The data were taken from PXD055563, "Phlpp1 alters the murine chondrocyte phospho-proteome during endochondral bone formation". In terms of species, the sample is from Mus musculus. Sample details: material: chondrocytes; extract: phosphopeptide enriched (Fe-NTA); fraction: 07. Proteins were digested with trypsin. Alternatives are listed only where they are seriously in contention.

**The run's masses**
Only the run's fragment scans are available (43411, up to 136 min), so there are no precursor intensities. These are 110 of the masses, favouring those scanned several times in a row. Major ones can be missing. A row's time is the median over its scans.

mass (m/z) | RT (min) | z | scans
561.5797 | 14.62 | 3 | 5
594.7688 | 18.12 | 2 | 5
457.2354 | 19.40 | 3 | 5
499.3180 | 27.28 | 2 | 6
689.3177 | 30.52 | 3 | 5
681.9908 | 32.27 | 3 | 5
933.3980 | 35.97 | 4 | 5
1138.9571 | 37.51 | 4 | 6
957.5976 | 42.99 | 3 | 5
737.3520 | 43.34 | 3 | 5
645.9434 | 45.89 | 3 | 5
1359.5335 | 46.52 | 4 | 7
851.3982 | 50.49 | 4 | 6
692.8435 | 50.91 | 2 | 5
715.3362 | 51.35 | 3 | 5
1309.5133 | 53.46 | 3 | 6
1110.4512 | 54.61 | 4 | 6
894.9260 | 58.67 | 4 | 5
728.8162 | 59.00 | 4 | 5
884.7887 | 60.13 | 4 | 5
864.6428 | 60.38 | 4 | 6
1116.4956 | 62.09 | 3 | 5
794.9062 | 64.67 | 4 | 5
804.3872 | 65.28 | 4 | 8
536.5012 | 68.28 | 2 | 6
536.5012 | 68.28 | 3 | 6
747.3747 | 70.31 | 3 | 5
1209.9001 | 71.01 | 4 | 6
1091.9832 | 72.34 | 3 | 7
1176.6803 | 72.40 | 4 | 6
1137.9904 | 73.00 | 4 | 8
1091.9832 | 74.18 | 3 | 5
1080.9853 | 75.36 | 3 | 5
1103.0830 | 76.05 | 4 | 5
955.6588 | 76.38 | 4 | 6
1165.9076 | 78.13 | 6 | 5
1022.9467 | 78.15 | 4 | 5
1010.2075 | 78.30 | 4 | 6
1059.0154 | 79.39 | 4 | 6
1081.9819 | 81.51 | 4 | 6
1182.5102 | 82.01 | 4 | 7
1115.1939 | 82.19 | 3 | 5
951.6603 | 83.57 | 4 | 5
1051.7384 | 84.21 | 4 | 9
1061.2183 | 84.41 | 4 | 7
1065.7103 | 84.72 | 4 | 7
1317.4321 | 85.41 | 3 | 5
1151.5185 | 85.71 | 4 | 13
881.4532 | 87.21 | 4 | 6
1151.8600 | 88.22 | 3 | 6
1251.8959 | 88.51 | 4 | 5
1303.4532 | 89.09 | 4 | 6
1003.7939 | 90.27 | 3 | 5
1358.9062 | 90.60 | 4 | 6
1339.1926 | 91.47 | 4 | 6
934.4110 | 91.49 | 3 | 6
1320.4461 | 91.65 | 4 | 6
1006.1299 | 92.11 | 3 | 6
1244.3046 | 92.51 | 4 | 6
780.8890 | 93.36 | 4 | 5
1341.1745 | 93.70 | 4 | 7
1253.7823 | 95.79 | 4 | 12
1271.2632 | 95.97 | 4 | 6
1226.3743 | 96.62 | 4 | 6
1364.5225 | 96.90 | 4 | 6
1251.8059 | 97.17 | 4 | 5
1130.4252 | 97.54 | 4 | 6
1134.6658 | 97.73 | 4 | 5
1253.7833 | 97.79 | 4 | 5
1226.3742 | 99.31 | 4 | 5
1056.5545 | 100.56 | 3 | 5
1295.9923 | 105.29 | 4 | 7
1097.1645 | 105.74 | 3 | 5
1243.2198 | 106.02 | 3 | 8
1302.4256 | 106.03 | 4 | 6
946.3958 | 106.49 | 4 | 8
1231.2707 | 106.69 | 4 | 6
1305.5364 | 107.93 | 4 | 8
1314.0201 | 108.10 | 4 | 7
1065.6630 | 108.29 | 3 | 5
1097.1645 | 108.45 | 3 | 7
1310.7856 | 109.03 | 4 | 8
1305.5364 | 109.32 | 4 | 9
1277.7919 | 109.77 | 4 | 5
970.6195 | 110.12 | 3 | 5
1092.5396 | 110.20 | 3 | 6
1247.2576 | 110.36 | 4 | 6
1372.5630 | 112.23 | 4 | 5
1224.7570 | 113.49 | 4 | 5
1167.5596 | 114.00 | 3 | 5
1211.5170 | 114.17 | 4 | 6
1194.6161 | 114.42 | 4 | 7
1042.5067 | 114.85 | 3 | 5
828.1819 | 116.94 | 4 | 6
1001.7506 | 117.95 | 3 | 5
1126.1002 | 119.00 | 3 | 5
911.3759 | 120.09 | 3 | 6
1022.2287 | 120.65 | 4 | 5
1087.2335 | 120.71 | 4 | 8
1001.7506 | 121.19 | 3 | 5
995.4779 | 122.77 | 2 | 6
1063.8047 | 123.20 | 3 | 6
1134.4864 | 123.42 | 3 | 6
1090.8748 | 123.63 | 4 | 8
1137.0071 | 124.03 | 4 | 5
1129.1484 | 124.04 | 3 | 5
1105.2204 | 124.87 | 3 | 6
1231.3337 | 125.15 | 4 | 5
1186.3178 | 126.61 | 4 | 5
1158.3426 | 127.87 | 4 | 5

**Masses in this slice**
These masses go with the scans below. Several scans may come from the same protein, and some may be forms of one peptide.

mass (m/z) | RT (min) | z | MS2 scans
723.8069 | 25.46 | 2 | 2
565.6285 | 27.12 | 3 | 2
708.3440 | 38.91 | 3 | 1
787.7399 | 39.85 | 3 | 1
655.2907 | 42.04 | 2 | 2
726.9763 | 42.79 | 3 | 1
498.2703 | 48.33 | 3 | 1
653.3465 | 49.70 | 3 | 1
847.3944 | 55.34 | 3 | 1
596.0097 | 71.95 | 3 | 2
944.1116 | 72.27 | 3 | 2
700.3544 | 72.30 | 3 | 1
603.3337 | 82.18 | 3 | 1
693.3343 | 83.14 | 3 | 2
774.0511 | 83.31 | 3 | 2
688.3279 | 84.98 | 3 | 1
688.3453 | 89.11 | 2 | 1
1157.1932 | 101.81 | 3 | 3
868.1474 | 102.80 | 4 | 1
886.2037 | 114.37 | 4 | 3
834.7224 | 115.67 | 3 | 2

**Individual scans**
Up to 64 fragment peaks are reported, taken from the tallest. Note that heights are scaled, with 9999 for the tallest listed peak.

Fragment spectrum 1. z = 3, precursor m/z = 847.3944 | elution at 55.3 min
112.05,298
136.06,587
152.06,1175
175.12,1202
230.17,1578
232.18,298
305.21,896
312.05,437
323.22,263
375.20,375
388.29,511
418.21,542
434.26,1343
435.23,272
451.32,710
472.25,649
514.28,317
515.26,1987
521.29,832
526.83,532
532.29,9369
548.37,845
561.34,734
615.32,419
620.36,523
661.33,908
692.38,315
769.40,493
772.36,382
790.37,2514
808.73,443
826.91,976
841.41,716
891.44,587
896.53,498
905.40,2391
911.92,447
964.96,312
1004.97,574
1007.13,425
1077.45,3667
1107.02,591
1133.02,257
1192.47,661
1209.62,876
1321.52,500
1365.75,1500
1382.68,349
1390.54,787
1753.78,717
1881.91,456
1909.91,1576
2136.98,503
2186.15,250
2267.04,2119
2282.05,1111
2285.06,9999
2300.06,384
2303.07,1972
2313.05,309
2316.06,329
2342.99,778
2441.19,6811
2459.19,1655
Candidate: (tmtpro)-ESVK(tmtpro)S(ph)EDGDDEEPPYR (0.99)
What each peak is:
y1	175.12
whole tag	305.21
y3-NH3	418.21
b1	434.26
y3	435.23
y4-H2O	514.28
y4-NH3	515.26
b2	521.29
b4^2+	526.83
y4	532.29
b5-H3PO4^2+	561.34
b3	620.36
y5	661.33
b9-H3PO4^2+	769.40
y6-H2O	772.36
y6	790.37
b10-H3PO4^2+	826.91
b11-H3PO4^2+	891.44
y7	905.40
y13-H3PO4^2+	911.92
y15-H3PO4^2+	1004.97
y9	1077.45
y10	1192.47
y11	1321.52
b7-H3PO4	1365.75
y12-H3PO4	1390.54

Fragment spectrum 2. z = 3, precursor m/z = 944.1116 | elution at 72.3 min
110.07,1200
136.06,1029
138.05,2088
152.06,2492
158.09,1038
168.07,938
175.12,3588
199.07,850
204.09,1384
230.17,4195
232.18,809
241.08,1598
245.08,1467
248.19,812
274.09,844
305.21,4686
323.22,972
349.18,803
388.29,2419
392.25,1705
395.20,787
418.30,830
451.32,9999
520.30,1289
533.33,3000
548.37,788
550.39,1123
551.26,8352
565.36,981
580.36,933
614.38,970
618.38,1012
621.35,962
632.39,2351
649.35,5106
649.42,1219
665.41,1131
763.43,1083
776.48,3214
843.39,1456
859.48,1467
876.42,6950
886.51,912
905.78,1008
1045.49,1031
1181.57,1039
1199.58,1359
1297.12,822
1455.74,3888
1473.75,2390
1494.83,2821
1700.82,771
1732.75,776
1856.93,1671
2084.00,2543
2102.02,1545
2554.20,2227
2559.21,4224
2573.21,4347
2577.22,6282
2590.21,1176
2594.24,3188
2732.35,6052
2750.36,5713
Candidate: (tmtpro)-SQEPIS(ph)SEDSVAPRSPLDMASSR (0.45); or (tmtpro)-SQEPISS(ph)EDSVAPRSPLDMASSR (0.35)
What each peak is, taking the likeliest candidate:
y1-NH3	158.09
y1	175.12
whole tag	305.21
y3	349.18
b1	392.25
b2	520.30
y5	551.26
a3	621.35
b3	649.35
b5	859.48
y8	876.42
y11-NH3	1199.58
y14-H2O	1455.74
y14	1473.75
b15-H3PO4	1856.93
y20-H3PO4	2084.00

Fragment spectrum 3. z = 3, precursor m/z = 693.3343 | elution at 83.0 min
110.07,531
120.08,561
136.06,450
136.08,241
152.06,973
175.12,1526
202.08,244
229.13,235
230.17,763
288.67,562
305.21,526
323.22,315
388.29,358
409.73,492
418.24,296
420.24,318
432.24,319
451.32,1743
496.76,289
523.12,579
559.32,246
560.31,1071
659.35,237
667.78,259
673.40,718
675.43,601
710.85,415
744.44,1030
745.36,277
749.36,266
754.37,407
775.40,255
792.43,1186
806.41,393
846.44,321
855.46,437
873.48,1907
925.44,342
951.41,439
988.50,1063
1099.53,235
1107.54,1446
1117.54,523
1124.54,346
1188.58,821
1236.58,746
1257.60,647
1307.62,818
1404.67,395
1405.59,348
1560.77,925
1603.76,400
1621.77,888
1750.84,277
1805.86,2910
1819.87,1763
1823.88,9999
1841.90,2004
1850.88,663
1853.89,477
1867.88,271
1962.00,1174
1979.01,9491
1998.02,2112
Candidate: (tmtpro)-DRFS(ph)AEDEALSNIAR (0.99)
What each peak is:
imm. F	120.08
y1	175.12
y2-NH3	229.13
b2^2+	288.67
whole tag	305.21
b1	420.24
b5-H3PO4^2+	432.24
b6-H3PO4^2+	496.76
b2-NH3	559.32
y5	560.31
b8^2+	667.78
y6	673.40
b10-H3PO4^2+	710.85
y7	744.44
b11-H3PO4^2+	754.37
b4-H3PO4	792.43
y8-H2O	855.46
y8	873.48
y9	988.50
y10-H2O	1099.53
b7-H3PO4	1107.54
y10	1117.54
y11	1188.58
b8-H3PO4	1236.58
y12-H3PO4	1257.60
b9-H3PO4	1307.62
y13-H3PO4	1404.67
b9	1405.59
y14-H3PO4	1560.77
b12-H3PO4	1621.77

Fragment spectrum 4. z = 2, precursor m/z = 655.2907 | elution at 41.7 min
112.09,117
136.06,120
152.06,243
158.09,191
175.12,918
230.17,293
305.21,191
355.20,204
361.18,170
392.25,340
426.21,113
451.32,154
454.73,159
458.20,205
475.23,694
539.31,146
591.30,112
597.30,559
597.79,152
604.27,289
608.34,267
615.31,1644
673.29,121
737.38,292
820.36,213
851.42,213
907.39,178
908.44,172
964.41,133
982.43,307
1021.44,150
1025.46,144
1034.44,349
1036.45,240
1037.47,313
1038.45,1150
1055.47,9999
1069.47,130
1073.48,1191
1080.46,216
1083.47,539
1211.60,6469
Candidate: (tmtpro)-SFS(ph)ENGER (0.99)
What each peak is:
imm. R-NH3	112.09
y1-NH3	158.09
y1	175.12
whole tag	305.21
y3	361.18
b1	392.25
y4-NH3	458.20
y4	475.23
b2	539.31
y5	604.27
b3-H3PO4	608.34
y6-H3PO4	673.29
b4-H3PO4	737.38
y7-H3PO4	820.36
b5-H3PO4	851.42
b6-H3PO4	908.44

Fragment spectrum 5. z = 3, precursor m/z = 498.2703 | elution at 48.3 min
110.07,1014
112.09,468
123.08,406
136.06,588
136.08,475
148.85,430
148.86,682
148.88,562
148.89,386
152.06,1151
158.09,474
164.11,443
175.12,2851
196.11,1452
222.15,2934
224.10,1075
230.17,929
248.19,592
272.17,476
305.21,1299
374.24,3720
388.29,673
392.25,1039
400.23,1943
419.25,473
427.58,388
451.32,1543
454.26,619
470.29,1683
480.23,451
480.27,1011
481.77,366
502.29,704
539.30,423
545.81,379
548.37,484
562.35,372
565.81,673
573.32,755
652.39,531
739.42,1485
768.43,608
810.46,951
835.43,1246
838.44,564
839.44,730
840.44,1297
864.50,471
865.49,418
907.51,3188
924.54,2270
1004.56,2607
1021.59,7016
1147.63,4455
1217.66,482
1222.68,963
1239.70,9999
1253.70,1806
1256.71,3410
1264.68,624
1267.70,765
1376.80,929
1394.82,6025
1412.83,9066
Candidate: (tmtpro)-S(ph)PPASLRPQR (0.90)
What each peak is:
imm. R-NH3	112.09
y1-NH3	158.09
y1	175.12
whole tag	305.21
y3	400.23
y8-NH3^2+	454.26
y9-H2O^2+	502.29
y4-NH3	539.30
y5-NH3	652.39
y6-NH3	739.42
y7-NH3	810.46
y8-NH3	907.51
y8	924.54
y9-NH3	1004.56
y9	1021.59

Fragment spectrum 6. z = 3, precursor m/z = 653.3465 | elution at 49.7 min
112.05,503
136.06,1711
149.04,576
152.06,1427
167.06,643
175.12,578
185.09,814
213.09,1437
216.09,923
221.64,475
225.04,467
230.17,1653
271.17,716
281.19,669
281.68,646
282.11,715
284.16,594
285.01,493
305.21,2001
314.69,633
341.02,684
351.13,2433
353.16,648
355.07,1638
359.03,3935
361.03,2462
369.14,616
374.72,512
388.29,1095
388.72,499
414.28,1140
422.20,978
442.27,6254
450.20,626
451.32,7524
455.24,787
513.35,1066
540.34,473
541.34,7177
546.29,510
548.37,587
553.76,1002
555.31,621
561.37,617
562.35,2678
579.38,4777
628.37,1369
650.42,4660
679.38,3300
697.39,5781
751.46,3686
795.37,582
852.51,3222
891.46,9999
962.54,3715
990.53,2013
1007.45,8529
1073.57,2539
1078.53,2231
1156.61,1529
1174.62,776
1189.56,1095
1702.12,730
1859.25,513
Candidate: (tmtpro)-HVSS(ph)PDVTTAQK(tmtpro) (0.99)
What each peak is:
int PD-CO	185.09
int PD	213.09
b1^2+	221.64
b2^2+	271.17
y2-NH3^2+	281.68
whole tag	305.21
b3^2+	314.69
a1	414.28
b1	442.27
y1	451.32
b6-H3PO4^2+	455.24
a2	513.35
b2	541.34
b7^2+	553.76
y2-H2O	561.37
y2-NH3	562.35
y2	579.38
b3	628.37
y3	650.42
b4-H3PO4	697.39
y4	751.46
b4	795.37
y5	852.51
b6	1007.45
b8-H2O	1189.56

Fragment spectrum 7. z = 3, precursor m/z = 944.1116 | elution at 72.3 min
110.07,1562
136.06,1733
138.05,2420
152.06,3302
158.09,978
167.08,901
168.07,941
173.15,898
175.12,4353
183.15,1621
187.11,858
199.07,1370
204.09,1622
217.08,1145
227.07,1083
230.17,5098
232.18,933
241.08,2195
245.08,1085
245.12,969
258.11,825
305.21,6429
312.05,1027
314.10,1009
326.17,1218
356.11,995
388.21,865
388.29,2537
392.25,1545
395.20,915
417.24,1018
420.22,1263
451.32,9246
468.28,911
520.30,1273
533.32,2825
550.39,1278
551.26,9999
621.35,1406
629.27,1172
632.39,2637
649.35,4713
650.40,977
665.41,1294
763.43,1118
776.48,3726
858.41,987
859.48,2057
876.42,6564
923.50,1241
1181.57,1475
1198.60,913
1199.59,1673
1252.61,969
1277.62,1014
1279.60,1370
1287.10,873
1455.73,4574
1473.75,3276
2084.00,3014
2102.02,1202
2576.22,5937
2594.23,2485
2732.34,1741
Candidate: (tmtpro)-SQEPISSEDSVAPRS(ph)PLDMASSR (0.75); or (tmtpro)-SQEPISSEDS(ph)VAPRSPLDMASSR (0.05)
What each peak is, taking the likeliest candidate:
y1-NH3	158.09
y1	175.12
y2-NH3	245.12
whole tag	305.21
int PLD	326.17
b1	392.25
y4	420.22
b2	520.30
y5	551.26
a3	621.35
int PISSED	629.27
b3	649.35
y8-H2O	858.41
b5	859.48
y8	876.42
y11-H3PO4	1198.60
b9	1277.62
y14-H3PO4	1455.73
y20-H3PO4	2084.00

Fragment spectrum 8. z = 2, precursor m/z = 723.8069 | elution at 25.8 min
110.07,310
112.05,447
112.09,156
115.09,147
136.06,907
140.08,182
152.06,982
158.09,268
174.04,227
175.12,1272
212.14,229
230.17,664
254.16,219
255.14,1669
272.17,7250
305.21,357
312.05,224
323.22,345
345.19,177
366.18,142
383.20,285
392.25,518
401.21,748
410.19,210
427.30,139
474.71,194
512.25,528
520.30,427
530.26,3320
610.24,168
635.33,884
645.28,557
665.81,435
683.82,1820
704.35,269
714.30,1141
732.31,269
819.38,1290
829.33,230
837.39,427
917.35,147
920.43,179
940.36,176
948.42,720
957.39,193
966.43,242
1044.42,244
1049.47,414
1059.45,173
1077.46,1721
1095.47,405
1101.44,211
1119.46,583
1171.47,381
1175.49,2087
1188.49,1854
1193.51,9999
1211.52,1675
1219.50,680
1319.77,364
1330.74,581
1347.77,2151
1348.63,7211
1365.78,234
Candidate: (tmtpro)-SQDS(ph)DEEPR (0.99)
What each peak is:
imm. R-NH3	112.09
y1-NH3	158.09
y1	175.12
y2-H2O	254.16
y2-NH3	255.14
y2	272.17
whole tag	305.21
y3-H2O	383.20
b1	392.25
y3	401.21
y4-H2O	512.25
b2	520.30
y4	530.26
b3	635.33
y5	645.28
b4-H3PO4	704.35
y6-H3PO4	714.30
b5-H3PO4	819.38
y7-H3PO4	829.33
b5	917.35
b6-H3PO4	948.42
y8-H3PO4	957.39
b7-H3PO4	1077.46

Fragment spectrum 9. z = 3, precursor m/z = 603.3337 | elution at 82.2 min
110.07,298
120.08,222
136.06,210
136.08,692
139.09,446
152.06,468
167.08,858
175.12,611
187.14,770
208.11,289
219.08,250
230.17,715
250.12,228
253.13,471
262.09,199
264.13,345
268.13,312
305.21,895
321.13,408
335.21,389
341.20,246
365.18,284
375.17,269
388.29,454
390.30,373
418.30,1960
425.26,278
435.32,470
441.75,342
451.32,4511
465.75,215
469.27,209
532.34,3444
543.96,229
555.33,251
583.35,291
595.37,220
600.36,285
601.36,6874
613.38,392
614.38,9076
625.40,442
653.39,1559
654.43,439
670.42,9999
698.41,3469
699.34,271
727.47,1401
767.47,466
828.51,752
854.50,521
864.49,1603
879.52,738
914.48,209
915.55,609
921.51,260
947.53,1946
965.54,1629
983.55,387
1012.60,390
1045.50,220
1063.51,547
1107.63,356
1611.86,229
Candidate: (tmtpro)-LNS(ph)PPSTIYK(tmtpro) (0.99)
What each peak is:
imm. Y	136.08
whole tag	305.21
a1	390.30
b1	418.30
y1	451.32
b2	532.34
y7^2+	555.33
b3-H3PO4	601.36
y2	614.38
b4-H3PO4	698.41
b3	699.34
y3	727.47
y4	828.51
y5	915.55
b7-H3PO4	983.55
y6	1012.60
b7-H2O	1063.51

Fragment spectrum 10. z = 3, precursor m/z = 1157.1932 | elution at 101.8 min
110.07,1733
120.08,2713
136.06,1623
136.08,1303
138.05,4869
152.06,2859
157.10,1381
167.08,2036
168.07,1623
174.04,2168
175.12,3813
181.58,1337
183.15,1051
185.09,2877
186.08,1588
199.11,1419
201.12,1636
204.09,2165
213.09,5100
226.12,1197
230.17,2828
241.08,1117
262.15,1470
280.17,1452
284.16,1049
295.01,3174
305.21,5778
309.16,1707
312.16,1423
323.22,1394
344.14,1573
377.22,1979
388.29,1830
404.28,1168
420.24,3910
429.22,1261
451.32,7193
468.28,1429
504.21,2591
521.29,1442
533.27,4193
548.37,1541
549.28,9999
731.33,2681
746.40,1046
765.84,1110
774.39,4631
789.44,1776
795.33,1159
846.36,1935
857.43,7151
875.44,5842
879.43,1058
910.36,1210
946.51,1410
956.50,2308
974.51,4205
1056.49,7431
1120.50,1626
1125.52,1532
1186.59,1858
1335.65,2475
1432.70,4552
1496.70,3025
Candidate: (tmtpro)-DEPQTVPDVPSFGDSPPLS(ph)PIDM(ox)DTQER (0.80); or (tmtpro)-DEPQTVPDVPSFGDS(ph)PPLSPIDM(ox)DTQER (0.10)
What each peak is, taking the likeliest candidate:
imm. F	120.08
y1	175.12
int VPS	284.16
whole tag	305.21
int VPD	312.16
b1	420.24
int PSFGD	504.21
a2	521.29
y4	533.27
b2	549.28
y6-CH4SO	731.33
a4	746.40
b4	774.39
y6	795.33
y7-CH4SO	846.36
b5-H2O	857.43
b5	875.44
y7	910.36
a6	946.51
b6-H2O	956.50
b6	974.51
y9-CH4SO	1056.49
y9	1120.50
b8	1186.59
y13-H3PO4	1496.70

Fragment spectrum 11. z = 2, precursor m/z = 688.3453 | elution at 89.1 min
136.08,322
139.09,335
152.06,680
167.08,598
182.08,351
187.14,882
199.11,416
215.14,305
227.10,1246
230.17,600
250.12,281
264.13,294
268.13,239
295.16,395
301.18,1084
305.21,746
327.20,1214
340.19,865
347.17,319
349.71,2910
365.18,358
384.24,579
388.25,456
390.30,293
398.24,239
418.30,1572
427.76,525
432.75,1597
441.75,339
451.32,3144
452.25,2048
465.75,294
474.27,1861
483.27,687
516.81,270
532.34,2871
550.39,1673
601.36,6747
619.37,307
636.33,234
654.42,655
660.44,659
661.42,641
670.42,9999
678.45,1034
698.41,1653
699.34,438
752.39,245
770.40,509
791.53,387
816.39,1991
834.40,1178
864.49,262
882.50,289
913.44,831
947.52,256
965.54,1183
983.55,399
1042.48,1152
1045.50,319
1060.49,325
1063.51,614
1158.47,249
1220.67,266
Compared with scan 9, the neutral mass is about 432.30 Da lighter. The peaks in common include that scan's b1, b2 and b3. Moved by the same mass: scan 9's y2 to 182.08 (y1 here), y3 to 295.16 (y2 here).
Candidate: (tmtpro)-LNS(ph)PPSTIY (0.99)
What each peak is:
imm. Y	136.08
y1	182.08
y2	295.16
whole tag	305.21
a1	390.30
b1	418.30
b2	532.34
b3-H3PO4	601.36
b4-H3PO4	698.41
b3	699.34
b6-H3PO4	882.50
b7-H3PO4	983.55
b7-H2O	1063.51

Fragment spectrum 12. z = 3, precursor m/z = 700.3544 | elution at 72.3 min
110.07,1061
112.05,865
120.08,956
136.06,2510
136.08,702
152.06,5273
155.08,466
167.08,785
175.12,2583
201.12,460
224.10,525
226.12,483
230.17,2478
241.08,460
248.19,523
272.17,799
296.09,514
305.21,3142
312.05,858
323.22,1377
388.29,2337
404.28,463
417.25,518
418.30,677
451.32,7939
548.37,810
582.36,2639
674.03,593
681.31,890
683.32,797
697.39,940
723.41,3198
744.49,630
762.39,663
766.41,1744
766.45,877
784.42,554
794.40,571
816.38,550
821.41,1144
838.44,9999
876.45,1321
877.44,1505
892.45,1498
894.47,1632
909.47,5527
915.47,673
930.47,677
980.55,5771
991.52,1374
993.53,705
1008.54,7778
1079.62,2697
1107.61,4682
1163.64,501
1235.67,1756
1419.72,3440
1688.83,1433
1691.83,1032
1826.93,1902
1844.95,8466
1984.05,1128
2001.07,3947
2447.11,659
Candidate: (tmtpro)-RFDDAVVQS(ph)DMK(tmtpro) (0.99)
What each peak is:
imm. F	120.08
whole tag	305.21
y1	451.32
y2	582.36
y3	697.39
b3	723.41
y4-H3PO4	766.41
b4-NH3	821.41
b4	838.44
b5-NH3	892.45
y5-H3PO4	894.47
b5	909.47
a6	980.55
b6-NH3	991.52
y6-H3PO4	993.53
b6	1008.54
a7	1079.62
b7	1107.61
y8-H3PO4	1163.64
b8	1235.67
b10-H3PO4	1419.72

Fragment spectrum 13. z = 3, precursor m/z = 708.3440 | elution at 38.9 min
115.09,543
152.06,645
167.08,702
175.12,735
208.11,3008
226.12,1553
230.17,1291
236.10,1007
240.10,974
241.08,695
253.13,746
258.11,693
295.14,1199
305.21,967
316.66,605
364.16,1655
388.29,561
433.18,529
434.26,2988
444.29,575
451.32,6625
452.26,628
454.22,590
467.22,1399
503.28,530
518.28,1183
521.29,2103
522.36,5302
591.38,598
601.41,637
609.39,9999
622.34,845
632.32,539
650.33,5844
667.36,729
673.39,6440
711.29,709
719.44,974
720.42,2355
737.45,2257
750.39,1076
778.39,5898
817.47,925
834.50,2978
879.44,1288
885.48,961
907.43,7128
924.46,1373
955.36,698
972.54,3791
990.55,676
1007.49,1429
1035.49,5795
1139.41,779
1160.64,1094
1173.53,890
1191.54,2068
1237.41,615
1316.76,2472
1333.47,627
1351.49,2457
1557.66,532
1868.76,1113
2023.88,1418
Candidate: (tmtpro)-ESEQEQSS(ph)PQSAK(tmtpro) (0.95)
What each peak is:
int PQ	226.12
int EQ-H2O	240.10
int EQ	258.11
whole tag	305.21
b1	434.26
y1	451.32
y6-H3PO4^2+	452.26
b2-H2O	503.28
b2	521.29
y2	522.36
y3-H2O	591.38
y3	609.39
a3	622.34
b3-H2O	632.32
b3	650.33
y4-H2O	719.44
y4-NH3	720.42
y4	737.45
a4	750.39
b4	778.39
y5-NH3	817.47
y5	834.50
a5	879.44
b5	907.43
y7-H3PO4	990.55
a6	1007.49
b6	1035.49
b8-H3PO4	1191.54

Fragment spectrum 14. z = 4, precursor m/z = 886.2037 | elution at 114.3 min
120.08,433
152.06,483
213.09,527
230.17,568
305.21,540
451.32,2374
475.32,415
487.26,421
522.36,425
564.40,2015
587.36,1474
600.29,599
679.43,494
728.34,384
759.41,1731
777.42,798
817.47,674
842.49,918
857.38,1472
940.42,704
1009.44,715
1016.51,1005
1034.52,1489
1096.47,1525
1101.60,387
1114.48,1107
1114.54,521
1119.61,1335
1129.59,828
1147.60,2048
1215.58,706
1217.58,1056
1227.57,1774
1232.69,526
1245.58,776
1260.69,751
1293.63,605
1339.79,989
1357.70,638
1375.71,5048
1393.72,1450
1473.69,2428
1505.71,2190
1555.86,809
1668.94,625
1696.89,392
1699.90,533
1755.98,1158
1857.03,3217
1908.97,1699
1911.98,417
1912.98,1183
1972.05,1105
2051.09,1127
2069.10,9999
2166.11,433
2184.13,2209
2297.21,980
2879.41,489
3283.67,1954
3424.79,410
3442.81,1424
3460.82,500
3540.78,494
Candidate: (tmtpro)-RGS(ph)GDTSSLIDPDTSLSELRDIYDLK(tmtpro) (0.85); or (tmtpro)-RGSGDT(ph)SSLIDPDTSLSELRDIYDLK(tmtpro) (0.10)
What each peak is, taking the likeliest candidate:
int DP	213.09
whole tag	305.21
y1	451.32
y2	564.40
b3-H3PO4	587.36
y3	679.43
b11-H2O^2+	728.34
b5-H3PO4	759.41
y4	842.49
b5	857.38
b6-H2O	940.42
b8-H3PO4	1034.52
b8-H2O	1114.48
b9-H3PO4	1147.60
a9	1217.58
b9-H2O	1227.57
b9	1245.58
b10-H3PO4	1260.69
y8	1339.79
b11-H3PO4	1375.71
b11	1473.69
y10	1555.86
y11	1668.94
y12	1755.98
y13	1857.03
y14	1972.05
y15-H2O	2051.09
y15	2069.10
y16-H2O	2166.11
y16	2184.13
y17	2297.21

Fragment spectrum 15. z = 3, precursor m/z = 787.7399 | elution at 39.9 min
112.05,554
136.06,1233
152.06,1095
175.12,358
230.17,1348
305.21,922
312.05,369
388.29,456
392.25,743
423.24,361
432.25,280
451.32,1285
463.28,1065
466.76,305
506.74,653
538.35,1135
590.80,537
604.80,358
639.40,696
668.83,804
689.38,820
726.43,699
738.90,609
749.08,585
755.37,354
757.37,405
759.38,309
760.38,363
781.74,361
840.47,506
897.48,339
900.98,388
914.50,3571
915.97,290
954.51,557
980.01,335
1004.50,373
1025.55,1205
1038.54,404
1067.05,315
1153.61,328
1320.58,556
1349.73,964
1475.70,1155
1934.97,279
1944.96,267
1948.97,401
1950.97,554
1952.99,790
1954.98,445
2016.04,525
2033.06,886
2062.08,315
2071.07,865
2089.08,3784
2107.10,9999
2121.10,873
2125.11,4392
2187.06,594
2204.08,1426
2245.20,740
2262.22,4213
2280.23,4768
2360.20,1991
Candidate: (tmtpro)-SAPERS(ph)PVQANNSTSK(tmtpro) (0.99)
What each peak is:
whole tag	305.21
b1	392.25
b5^2+	423.24
y1	451.32
b2	463.28
b6^2+	506.74
y2	538.35
b8^2+	604.80
y3	639.40
b9^2+	668.83
b4	689.38
y4	726.43
precursor-H2O^3+	781.74
y5	840.47
y14-H3PO4^2+	900.98
b6-H3PO4	914.50
y6	954.51
y7	1025.55
y8	1153.61
y10	1349.73

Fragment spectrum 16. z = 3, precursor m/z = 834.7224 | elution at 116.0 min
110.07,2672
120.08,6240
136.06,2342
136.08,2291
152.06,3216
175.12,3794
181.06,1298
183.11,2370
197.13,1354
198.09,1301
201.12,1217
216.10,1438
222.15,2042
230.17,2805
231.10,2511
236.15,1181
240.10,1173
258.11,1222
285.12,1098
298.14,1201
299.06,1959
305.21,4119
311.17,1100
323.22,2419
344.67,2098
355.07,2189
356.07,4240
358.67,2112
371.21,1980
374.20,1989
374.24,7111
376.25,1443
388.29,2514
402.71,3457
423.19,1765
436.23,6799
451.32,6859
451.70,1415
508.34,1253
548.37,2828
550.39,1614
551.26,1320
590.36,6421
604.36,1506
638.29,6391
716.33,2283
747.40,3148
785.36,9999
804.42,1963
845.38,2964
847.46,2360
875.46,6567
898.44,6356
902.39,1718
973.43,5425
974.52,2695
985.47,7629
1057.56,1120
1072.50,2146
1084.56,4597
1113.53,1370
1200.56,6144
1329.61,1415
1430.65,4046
Candidate: (tmtpro)-S(ph)PFEGAVTESQSLFSDNFR (0.99)
What each peak is:
imm. F	120.08
y1	175.12
int VT-H2O	183.11
int SQ-H2O	198.09
int VT	201.12
int SQ	216.10
int TE	231.10
int EGA-H2O	240.10
int EGA	258.11
whole tag	305.21
y3	436.23
y4	551.26
y5	638.29
b3	716.33
b4-H3PO4	747.40
y6	785.36
b5-H3PO4	804.42
b4	845.38
b6-H3PO4	875.46
y7	898.44
b5	902.39
b6	973.43
b7-H3PO4	974.52
y8	985.47
b7	1072.50
y9	1113.53
y10	1200.56
y11	1329.61
y12	1430.65

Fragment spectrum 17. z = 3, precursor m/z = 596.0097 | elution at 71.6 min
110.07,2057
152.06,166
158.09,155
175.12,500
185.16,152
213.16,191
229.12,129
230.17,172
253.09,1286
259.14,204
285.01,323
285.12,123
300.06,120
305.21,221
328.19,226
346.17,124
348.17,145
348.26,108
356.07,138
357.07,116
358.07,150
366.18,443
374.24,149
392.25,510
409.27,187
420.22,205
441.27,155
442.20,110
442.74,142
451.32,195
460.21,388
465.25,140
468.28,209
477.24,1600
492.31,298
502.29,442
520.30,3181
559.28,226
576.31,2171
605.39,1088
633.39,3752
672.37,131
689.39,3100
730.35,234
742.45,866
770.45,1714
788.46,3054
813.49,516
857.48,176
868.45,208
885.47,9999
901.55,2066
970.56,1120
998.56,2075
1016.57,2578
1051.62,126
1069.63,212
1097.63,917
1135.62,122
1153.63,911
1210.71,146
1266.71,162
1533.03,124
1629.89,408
Candidate: (tmtpro)-SQIHDIVLVGGSTR (0.99)
What each peak is:
imm. H	110.07
y1-NH3	158.09
y1	175.12
int IV-CO	185.16
int IV	213.16
int DI	229.12
int HD	253.09
y2-NH3	259.14
whole tag	305.21
int DIV	328.19
y3-NH3	346.17
int IHD	366.18
b1	392.25
y4	420.22
int DIVL	441.27
y5-NH3	460.21
int HDIV	465.25
y5	477.24
a2	492.31
b2-H2O	502.29
b2	520.30
y6-NH3	559.28
y6	576.31
a3	605.39
b3	633.39
y7-NH3	672.37
y7	689.39
a4	742.45
b4	770.45
y8	788.46
a5	857.48
b5-NH3	868.45
b5	885.47
y9	901.55
a6	970.56
b6	998.56
y10	1016.57
a7	1069.63
b7	1097.63
y11-H2O	1135.62
y11	1153.63
b8	1210.71
y12	1266.71

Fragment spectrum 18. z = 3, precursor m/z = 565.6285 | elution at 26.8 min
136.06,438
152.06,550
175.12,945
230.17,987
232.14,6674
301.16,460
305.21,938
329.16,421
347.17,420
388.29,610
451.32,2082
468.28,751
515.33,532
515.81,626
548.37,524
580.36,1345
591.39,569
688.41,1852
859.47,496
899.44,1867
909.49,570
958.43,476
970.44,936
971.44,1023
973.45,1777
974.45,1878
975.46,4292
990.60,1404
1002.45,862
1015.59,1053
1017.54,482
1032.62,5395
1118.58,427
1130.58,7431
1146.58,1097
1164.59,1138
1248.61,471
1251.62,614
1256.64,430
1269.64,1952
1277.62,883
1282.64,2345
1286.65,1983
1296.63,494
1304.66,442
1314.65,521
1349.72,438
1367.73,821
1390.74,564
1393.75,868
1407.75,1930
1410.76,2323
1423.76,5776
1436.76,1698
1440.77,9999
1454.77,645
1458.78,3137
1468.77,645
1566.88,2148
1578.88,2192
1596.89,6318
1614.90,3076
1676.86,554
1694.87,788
Candidate: (tmtpro)-RASS(ph)GGSQEK(tmtpro) (0.60); or (tmtpro)-RAS(ph)SGGSQEK(tmtpro) (0.20); or (tmtpro)-RASSGGS(ph)QEK(tmtpro) (0.10)
What each peak is, taking the likeliest candidate:
whole tag	305.21
y1	451.32
b2-NH3	515.33
y2	580.36
a3	591.39
b4-H3PO4	688.41
y6	909.49
b7-NH3	970.44
b7-NH3 iso1	971.44
b8-H3PO4	1017.54
b9-H3PO4	1146.58
precursor	1694.87

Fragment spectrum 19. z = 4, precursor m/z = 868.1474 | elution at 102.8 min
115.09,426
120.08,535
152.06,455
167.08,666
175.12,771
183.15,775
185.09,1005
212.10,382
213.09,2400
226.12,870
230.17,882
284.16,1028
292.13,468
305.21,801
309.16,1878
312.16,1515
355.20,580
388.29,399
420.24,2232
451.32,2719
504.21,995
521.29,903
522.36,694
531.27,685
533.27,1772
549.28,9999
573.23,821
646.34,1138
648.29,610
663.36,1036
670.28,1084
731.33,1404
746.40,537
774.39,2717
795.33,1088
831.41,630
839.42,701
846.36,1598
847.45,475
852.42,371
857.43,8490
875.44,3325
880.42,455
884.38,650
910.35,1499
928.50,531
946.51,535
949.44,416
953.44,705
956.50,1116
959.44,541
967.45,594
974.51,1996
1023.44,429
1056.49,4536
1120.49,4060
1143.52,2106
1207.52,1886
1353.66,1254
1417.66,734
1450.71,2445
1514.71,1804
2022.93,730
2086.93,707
Candidate: (tmtpro)-DEPQTVPDVPSFGDS(ph)PPLSPIDM(ox)DTQER (0.75); or (tmtpro)-DEPQTVPDVPS(ph)FGDSPPLSPIDM(ox)DTQER (0.25)
What each peak is, taking the likeliest candidate:
imm. F	120.08
int PS-H2O	167.08
y1	175.12
int PS	185.09
int PD	213.09
int PQ	226.12
int VPS	284.16
int SFG	292.13
whole tag	305.21
int VPD	312.16
b1	420.24
int PSFGD	504.21
a2	521.29
b2-H2O	531.27
y4	533.27
b2	549.28
b3	646.34
y5	648.29
y6-CH4SO	731.33
a4	746.40
b4	774.39
y6	795.33
y7-CH4SO	846.36
a5	847.45
b5-H2O	857.43
b5	875.44
y7	910.35
a6	946.51
b6-H2O	956.50
y8-CH4SO	959.44
b6	974.51
y8	1023.44
y9-CH4SO	1056.49
y9	1120.49
y10-CH4SO	1143.52
y10	1207.52
y12-CH4SO	1353.66
y12	1417.66
y13-CH4SO	1450.71
y13	1514.71
y19-H3PO4	2086.93

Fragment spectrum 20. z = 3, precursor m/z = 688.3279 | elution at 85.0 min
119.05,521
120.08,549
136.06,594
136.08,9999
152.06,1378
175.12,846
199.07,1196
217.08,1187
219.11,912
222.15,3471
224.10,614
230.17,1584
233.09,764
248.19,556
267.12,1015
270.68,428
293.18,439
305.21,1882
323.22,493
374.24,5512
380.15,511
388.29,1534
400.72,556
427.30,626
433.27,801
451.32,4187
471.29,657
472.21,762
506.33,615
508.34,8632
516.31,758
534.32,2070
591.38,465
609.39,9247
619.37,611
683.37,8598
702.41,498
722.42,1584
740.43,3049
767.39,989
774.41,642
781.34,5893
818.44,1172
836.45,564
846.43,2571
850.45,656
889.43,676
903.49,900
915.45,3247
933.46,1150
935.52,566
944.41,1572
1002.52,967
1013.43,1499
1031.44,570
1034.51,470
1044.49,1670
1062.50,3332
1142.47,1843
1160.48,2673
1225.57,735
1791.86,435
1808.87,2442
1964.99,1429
Candidate: (tmtpro)-S(ph)PPDYSEYMTGK(tmtpro) (0.99)
What each peak is:
imm. Y	136.08
int SE-H2O	199.07
int SE	217.08
whole tag	305.21
int YSE	380.15
y1	451.32
b2-H3PO4	471.29
b1	472.21
y2	508.34
y3-H2O	591.38
y3	609.39
b4-H3PO4	683.37
y4-H2O	722.42
y4	740.43
b4	781.34
b5-H3PO4	846.43
y5	903.49
b6-H3PO4	933.46
b5	944.41
b6-H2O	1013.43
b6	1031.44
b7-H3PO4	1062.50
b7-H2O	1142.47
b7	1160.48
b8-H3PO4	1225.57

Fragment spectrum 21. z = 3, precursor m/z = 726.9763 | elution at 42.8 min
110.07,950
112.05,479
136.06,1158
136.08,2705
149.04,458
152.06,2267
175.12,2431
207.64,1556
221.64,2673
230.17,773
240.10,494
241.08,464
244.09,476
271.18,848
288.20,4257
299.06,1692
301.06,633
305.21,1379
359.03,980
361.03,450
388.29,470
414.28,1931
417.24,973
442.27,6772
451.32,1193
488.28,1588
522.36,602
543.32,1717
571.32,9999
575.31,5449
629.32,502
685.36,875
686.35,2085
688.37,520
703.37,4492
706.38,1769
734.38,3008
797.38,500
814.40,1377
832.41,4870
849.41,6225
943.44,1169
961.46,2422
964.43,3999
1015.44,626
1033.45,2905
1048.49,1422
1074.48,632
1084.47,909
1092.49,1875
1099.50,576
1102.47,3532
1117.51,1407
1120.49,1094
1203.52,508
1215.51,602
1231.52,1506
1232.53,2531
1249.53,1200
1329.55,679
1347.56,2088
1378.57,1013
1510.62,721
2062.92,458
Candidate: (tmtpro)-HEYDDS(ph)SEEQSAEIR (0.95)
What each peak is:
imm. H	110.07
imm. Y	136.08
y1	175.12
b1^2+	221.64
y2-NH3	271.18
y2	288.20
whole tag	305.21
a1	414.28
y3	417.24
b1	442.27
y4	488.28
a2	543.32
b2	571.32
y5	575.31
y6-H2O	685.36
y6-NH3	686.35
y6	703.37
a3	706.38
b3	734.38
y7-H2O	814.40
y7	832.41
b4	849.41
y8-H2O	943.44
y8	961.46
b5	964.43
b6-H3PO4	1033.45
y9	1048.49
y10-H3PO4	1117.51
b7-H3PO4	1120.49
y11-H3PO4	1232.53
b8-H3PO4	1249.53
y12-H3PO4	1347.56
b9-H3PO4	1378.57
y13-H3PO4	1510.62

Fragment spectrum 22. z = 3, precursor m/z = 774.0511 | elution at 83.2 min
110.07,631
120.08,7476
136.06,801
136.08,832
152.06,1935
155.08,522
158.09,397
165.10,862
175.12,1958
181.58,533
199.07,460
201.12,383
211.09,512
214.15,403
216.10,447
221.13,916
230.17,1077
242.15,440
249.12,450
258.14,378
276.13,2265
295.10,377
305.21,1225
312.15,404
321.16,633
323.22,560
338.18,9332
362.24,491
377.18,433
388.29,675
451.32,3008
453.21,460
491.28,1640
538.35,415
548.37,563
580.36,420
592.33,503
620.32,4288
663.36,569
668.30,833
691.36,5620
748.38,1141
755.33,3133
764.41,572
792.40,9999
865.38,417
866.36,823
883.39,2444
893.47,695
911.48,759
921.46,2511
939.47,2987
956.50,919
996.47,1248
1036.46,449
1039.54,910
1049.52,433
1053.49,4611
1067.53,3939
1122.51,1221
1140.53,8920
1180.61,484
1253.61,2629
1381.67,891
Candidate: (tmtpro)-GEEATFQISGLQSNTDYR (0.99)
What each peak is:
imm. F	120.08
imm. Y	136.08
y1-NH3	158.09
y1	175.12
int IS	201.12
int QI-CO	214.15
int QS	216.10
int TF-CO	221.13
int QI	242.15
int TF	249.12
int ISG	258.14
int FQ	276.13
whole tag	305.21
y2-NH3	321.16
y2	338.18
b1	362.24
int TFQ	377.18
y3	453.21
b2	491.28
a3	592.33
b3	620.32
a4	663.36
y5	668.30
b4	691.36
y6	755.33
a5	764.41
b5	792.40
y7-H2O	865.38
y7-NH3	866.36
y7	883.39
a6	911.48
b6-H2O	921.46
b6	939.47
y8	996.47
y9-NH3	1036.46
a7	1039.54
b7-H2O	1049.52
y9	1053.49
b7	1067.53
y10-H2O	1122.51
y10	1140.53
b8	1180.61
y11	1253.61
y12	1381.67

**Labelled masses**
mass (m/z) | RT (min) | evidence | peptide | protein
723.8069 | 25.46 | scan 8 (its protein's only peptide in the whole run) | (tmtpro)-SQDS(ph)DEEPR | Brd8 (rests on one peptide)
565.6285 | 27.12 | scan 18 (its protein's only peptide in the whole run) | (tmtpro)-RASS(ph)GGSQEK(tmtpro) (site uncertain) | Rsbn1 (rests on one peptide)
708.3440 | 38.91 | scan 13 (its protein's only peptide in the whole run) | (tmtpro)-ESEQEQSS(ph)PQSAK(tmtpro) | Lrrc42 (rests on one peptide)
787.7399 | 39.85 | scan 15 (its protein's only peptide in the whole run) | (tmtpro)-SAPERS(ph)PVQANNSTSK(tmtpro) | Rfx1 (rests on one peptide)
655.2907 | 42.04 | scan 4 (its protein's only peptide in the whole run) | (tmtpro)-SFS(ph)ENGER | Zfp36l2 (rests on one peptide)
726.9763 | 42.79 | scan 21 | (tmtpro)-HEYDDS(ph)SEEQSAEIR | Rbm10
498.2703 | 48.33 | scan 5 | (tmtpro)-S(ph)PPASLRPQR | Tdp1
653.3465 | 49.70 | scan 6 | (tmtpro)-HVSS(ph)PDVTTAQK(tmtpro) | Tdp1
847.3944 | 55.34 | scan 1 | (tmtpro)-ESVK(tmtpro)S(ph)EDGDDEEPPYR | Sash1
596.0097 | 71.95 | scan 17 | (tmtpro)-SQIHDIVLVGGSTR | Hspa8
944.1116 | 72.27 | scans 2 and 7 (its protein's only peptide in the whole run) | (tmtpro)-SQEPISSEDSVAPRS(ph)PLDMASSR (uncertain) | Szt2, if the peptide is right (rests on one peptide)
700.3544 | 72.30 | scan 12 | (tmtpro)-RFDDAVVQS(ph)DMK(tmtpro) | Hspa8
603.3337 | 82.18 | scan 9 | (tmtpro)-LNS(ph)PPSTIYK(tmtpro) | Fndc3b
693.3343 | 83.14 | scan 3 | (tmtpro)-DRFS(ph)AEDEALSNIAR | Lrrfip2
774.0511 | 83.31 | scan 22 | (tmtpro)-GEEATFQISGLQSNTDYR | Fndc3b
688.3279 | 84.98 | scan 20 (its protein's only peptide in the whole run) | (tmtpro)-S(ph)PPDYSEYMTGK(tmtpro) | Yy1 (or a close relative) (rests on one peptide)
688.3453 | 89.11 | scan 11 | (tmtpro)-LNS(ph)PPSTIY | Fndc3b
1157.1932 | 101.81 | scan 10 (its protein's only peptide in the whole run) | (tmtpro)-DEPQTVPDVPSFGDSPPLS(ph)PIDM(ox)DTQER (site uncertain) | Jund (rests on one peptide)
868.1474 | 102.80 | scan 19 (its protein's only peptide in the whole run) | (tmtpro)-DEPQTVPDVPSFGDS(ph)PPLSPIDM(ox)DTQER (site uncertain) | Jund (rests on one peptide)
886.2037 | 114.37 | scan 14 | (tmtpro)-RGS(ph)GDTSSLIDPDTSLSELRDIYDLK(tmtpro) (site uncertain) | Lrrfip2
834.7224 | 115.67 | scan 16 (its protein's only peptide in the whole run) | (tmtpro)-S(ph)PFEGAVTESQSLFSDNFR | Cnot4 (rests on one peptide)

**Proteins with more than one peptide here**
- Scans 3 and 14: 2 peptides of Leucine-rich repeat flightless-interacting protein 2 (Lrrfip2, A0A668KLE1). These scans cover residues 15-29 and 327-352 of its 722 residues.
- Scans 5 and 6: 2 peptides of Tyrosyl-DNA phosphodiesterase 1 (Tdp1, Q8BJ37). These scans cover residues 116-127 and 132-141 of its 609 residues.
- Scans 9, 11 and 22: 3 peptides of Fibronectin type III domain-containing protein 3B (Fndc3b, Q6NWW9). These scans cover residues 206-215 and 1108-1125 of its 1207 residues.
- Scans 12 and 17: 2 peptides of Heat shock cognate 71 kDa protein (Hspa8, P63017). These scans cover residues 77-88 and 329-342 of its 646 residues.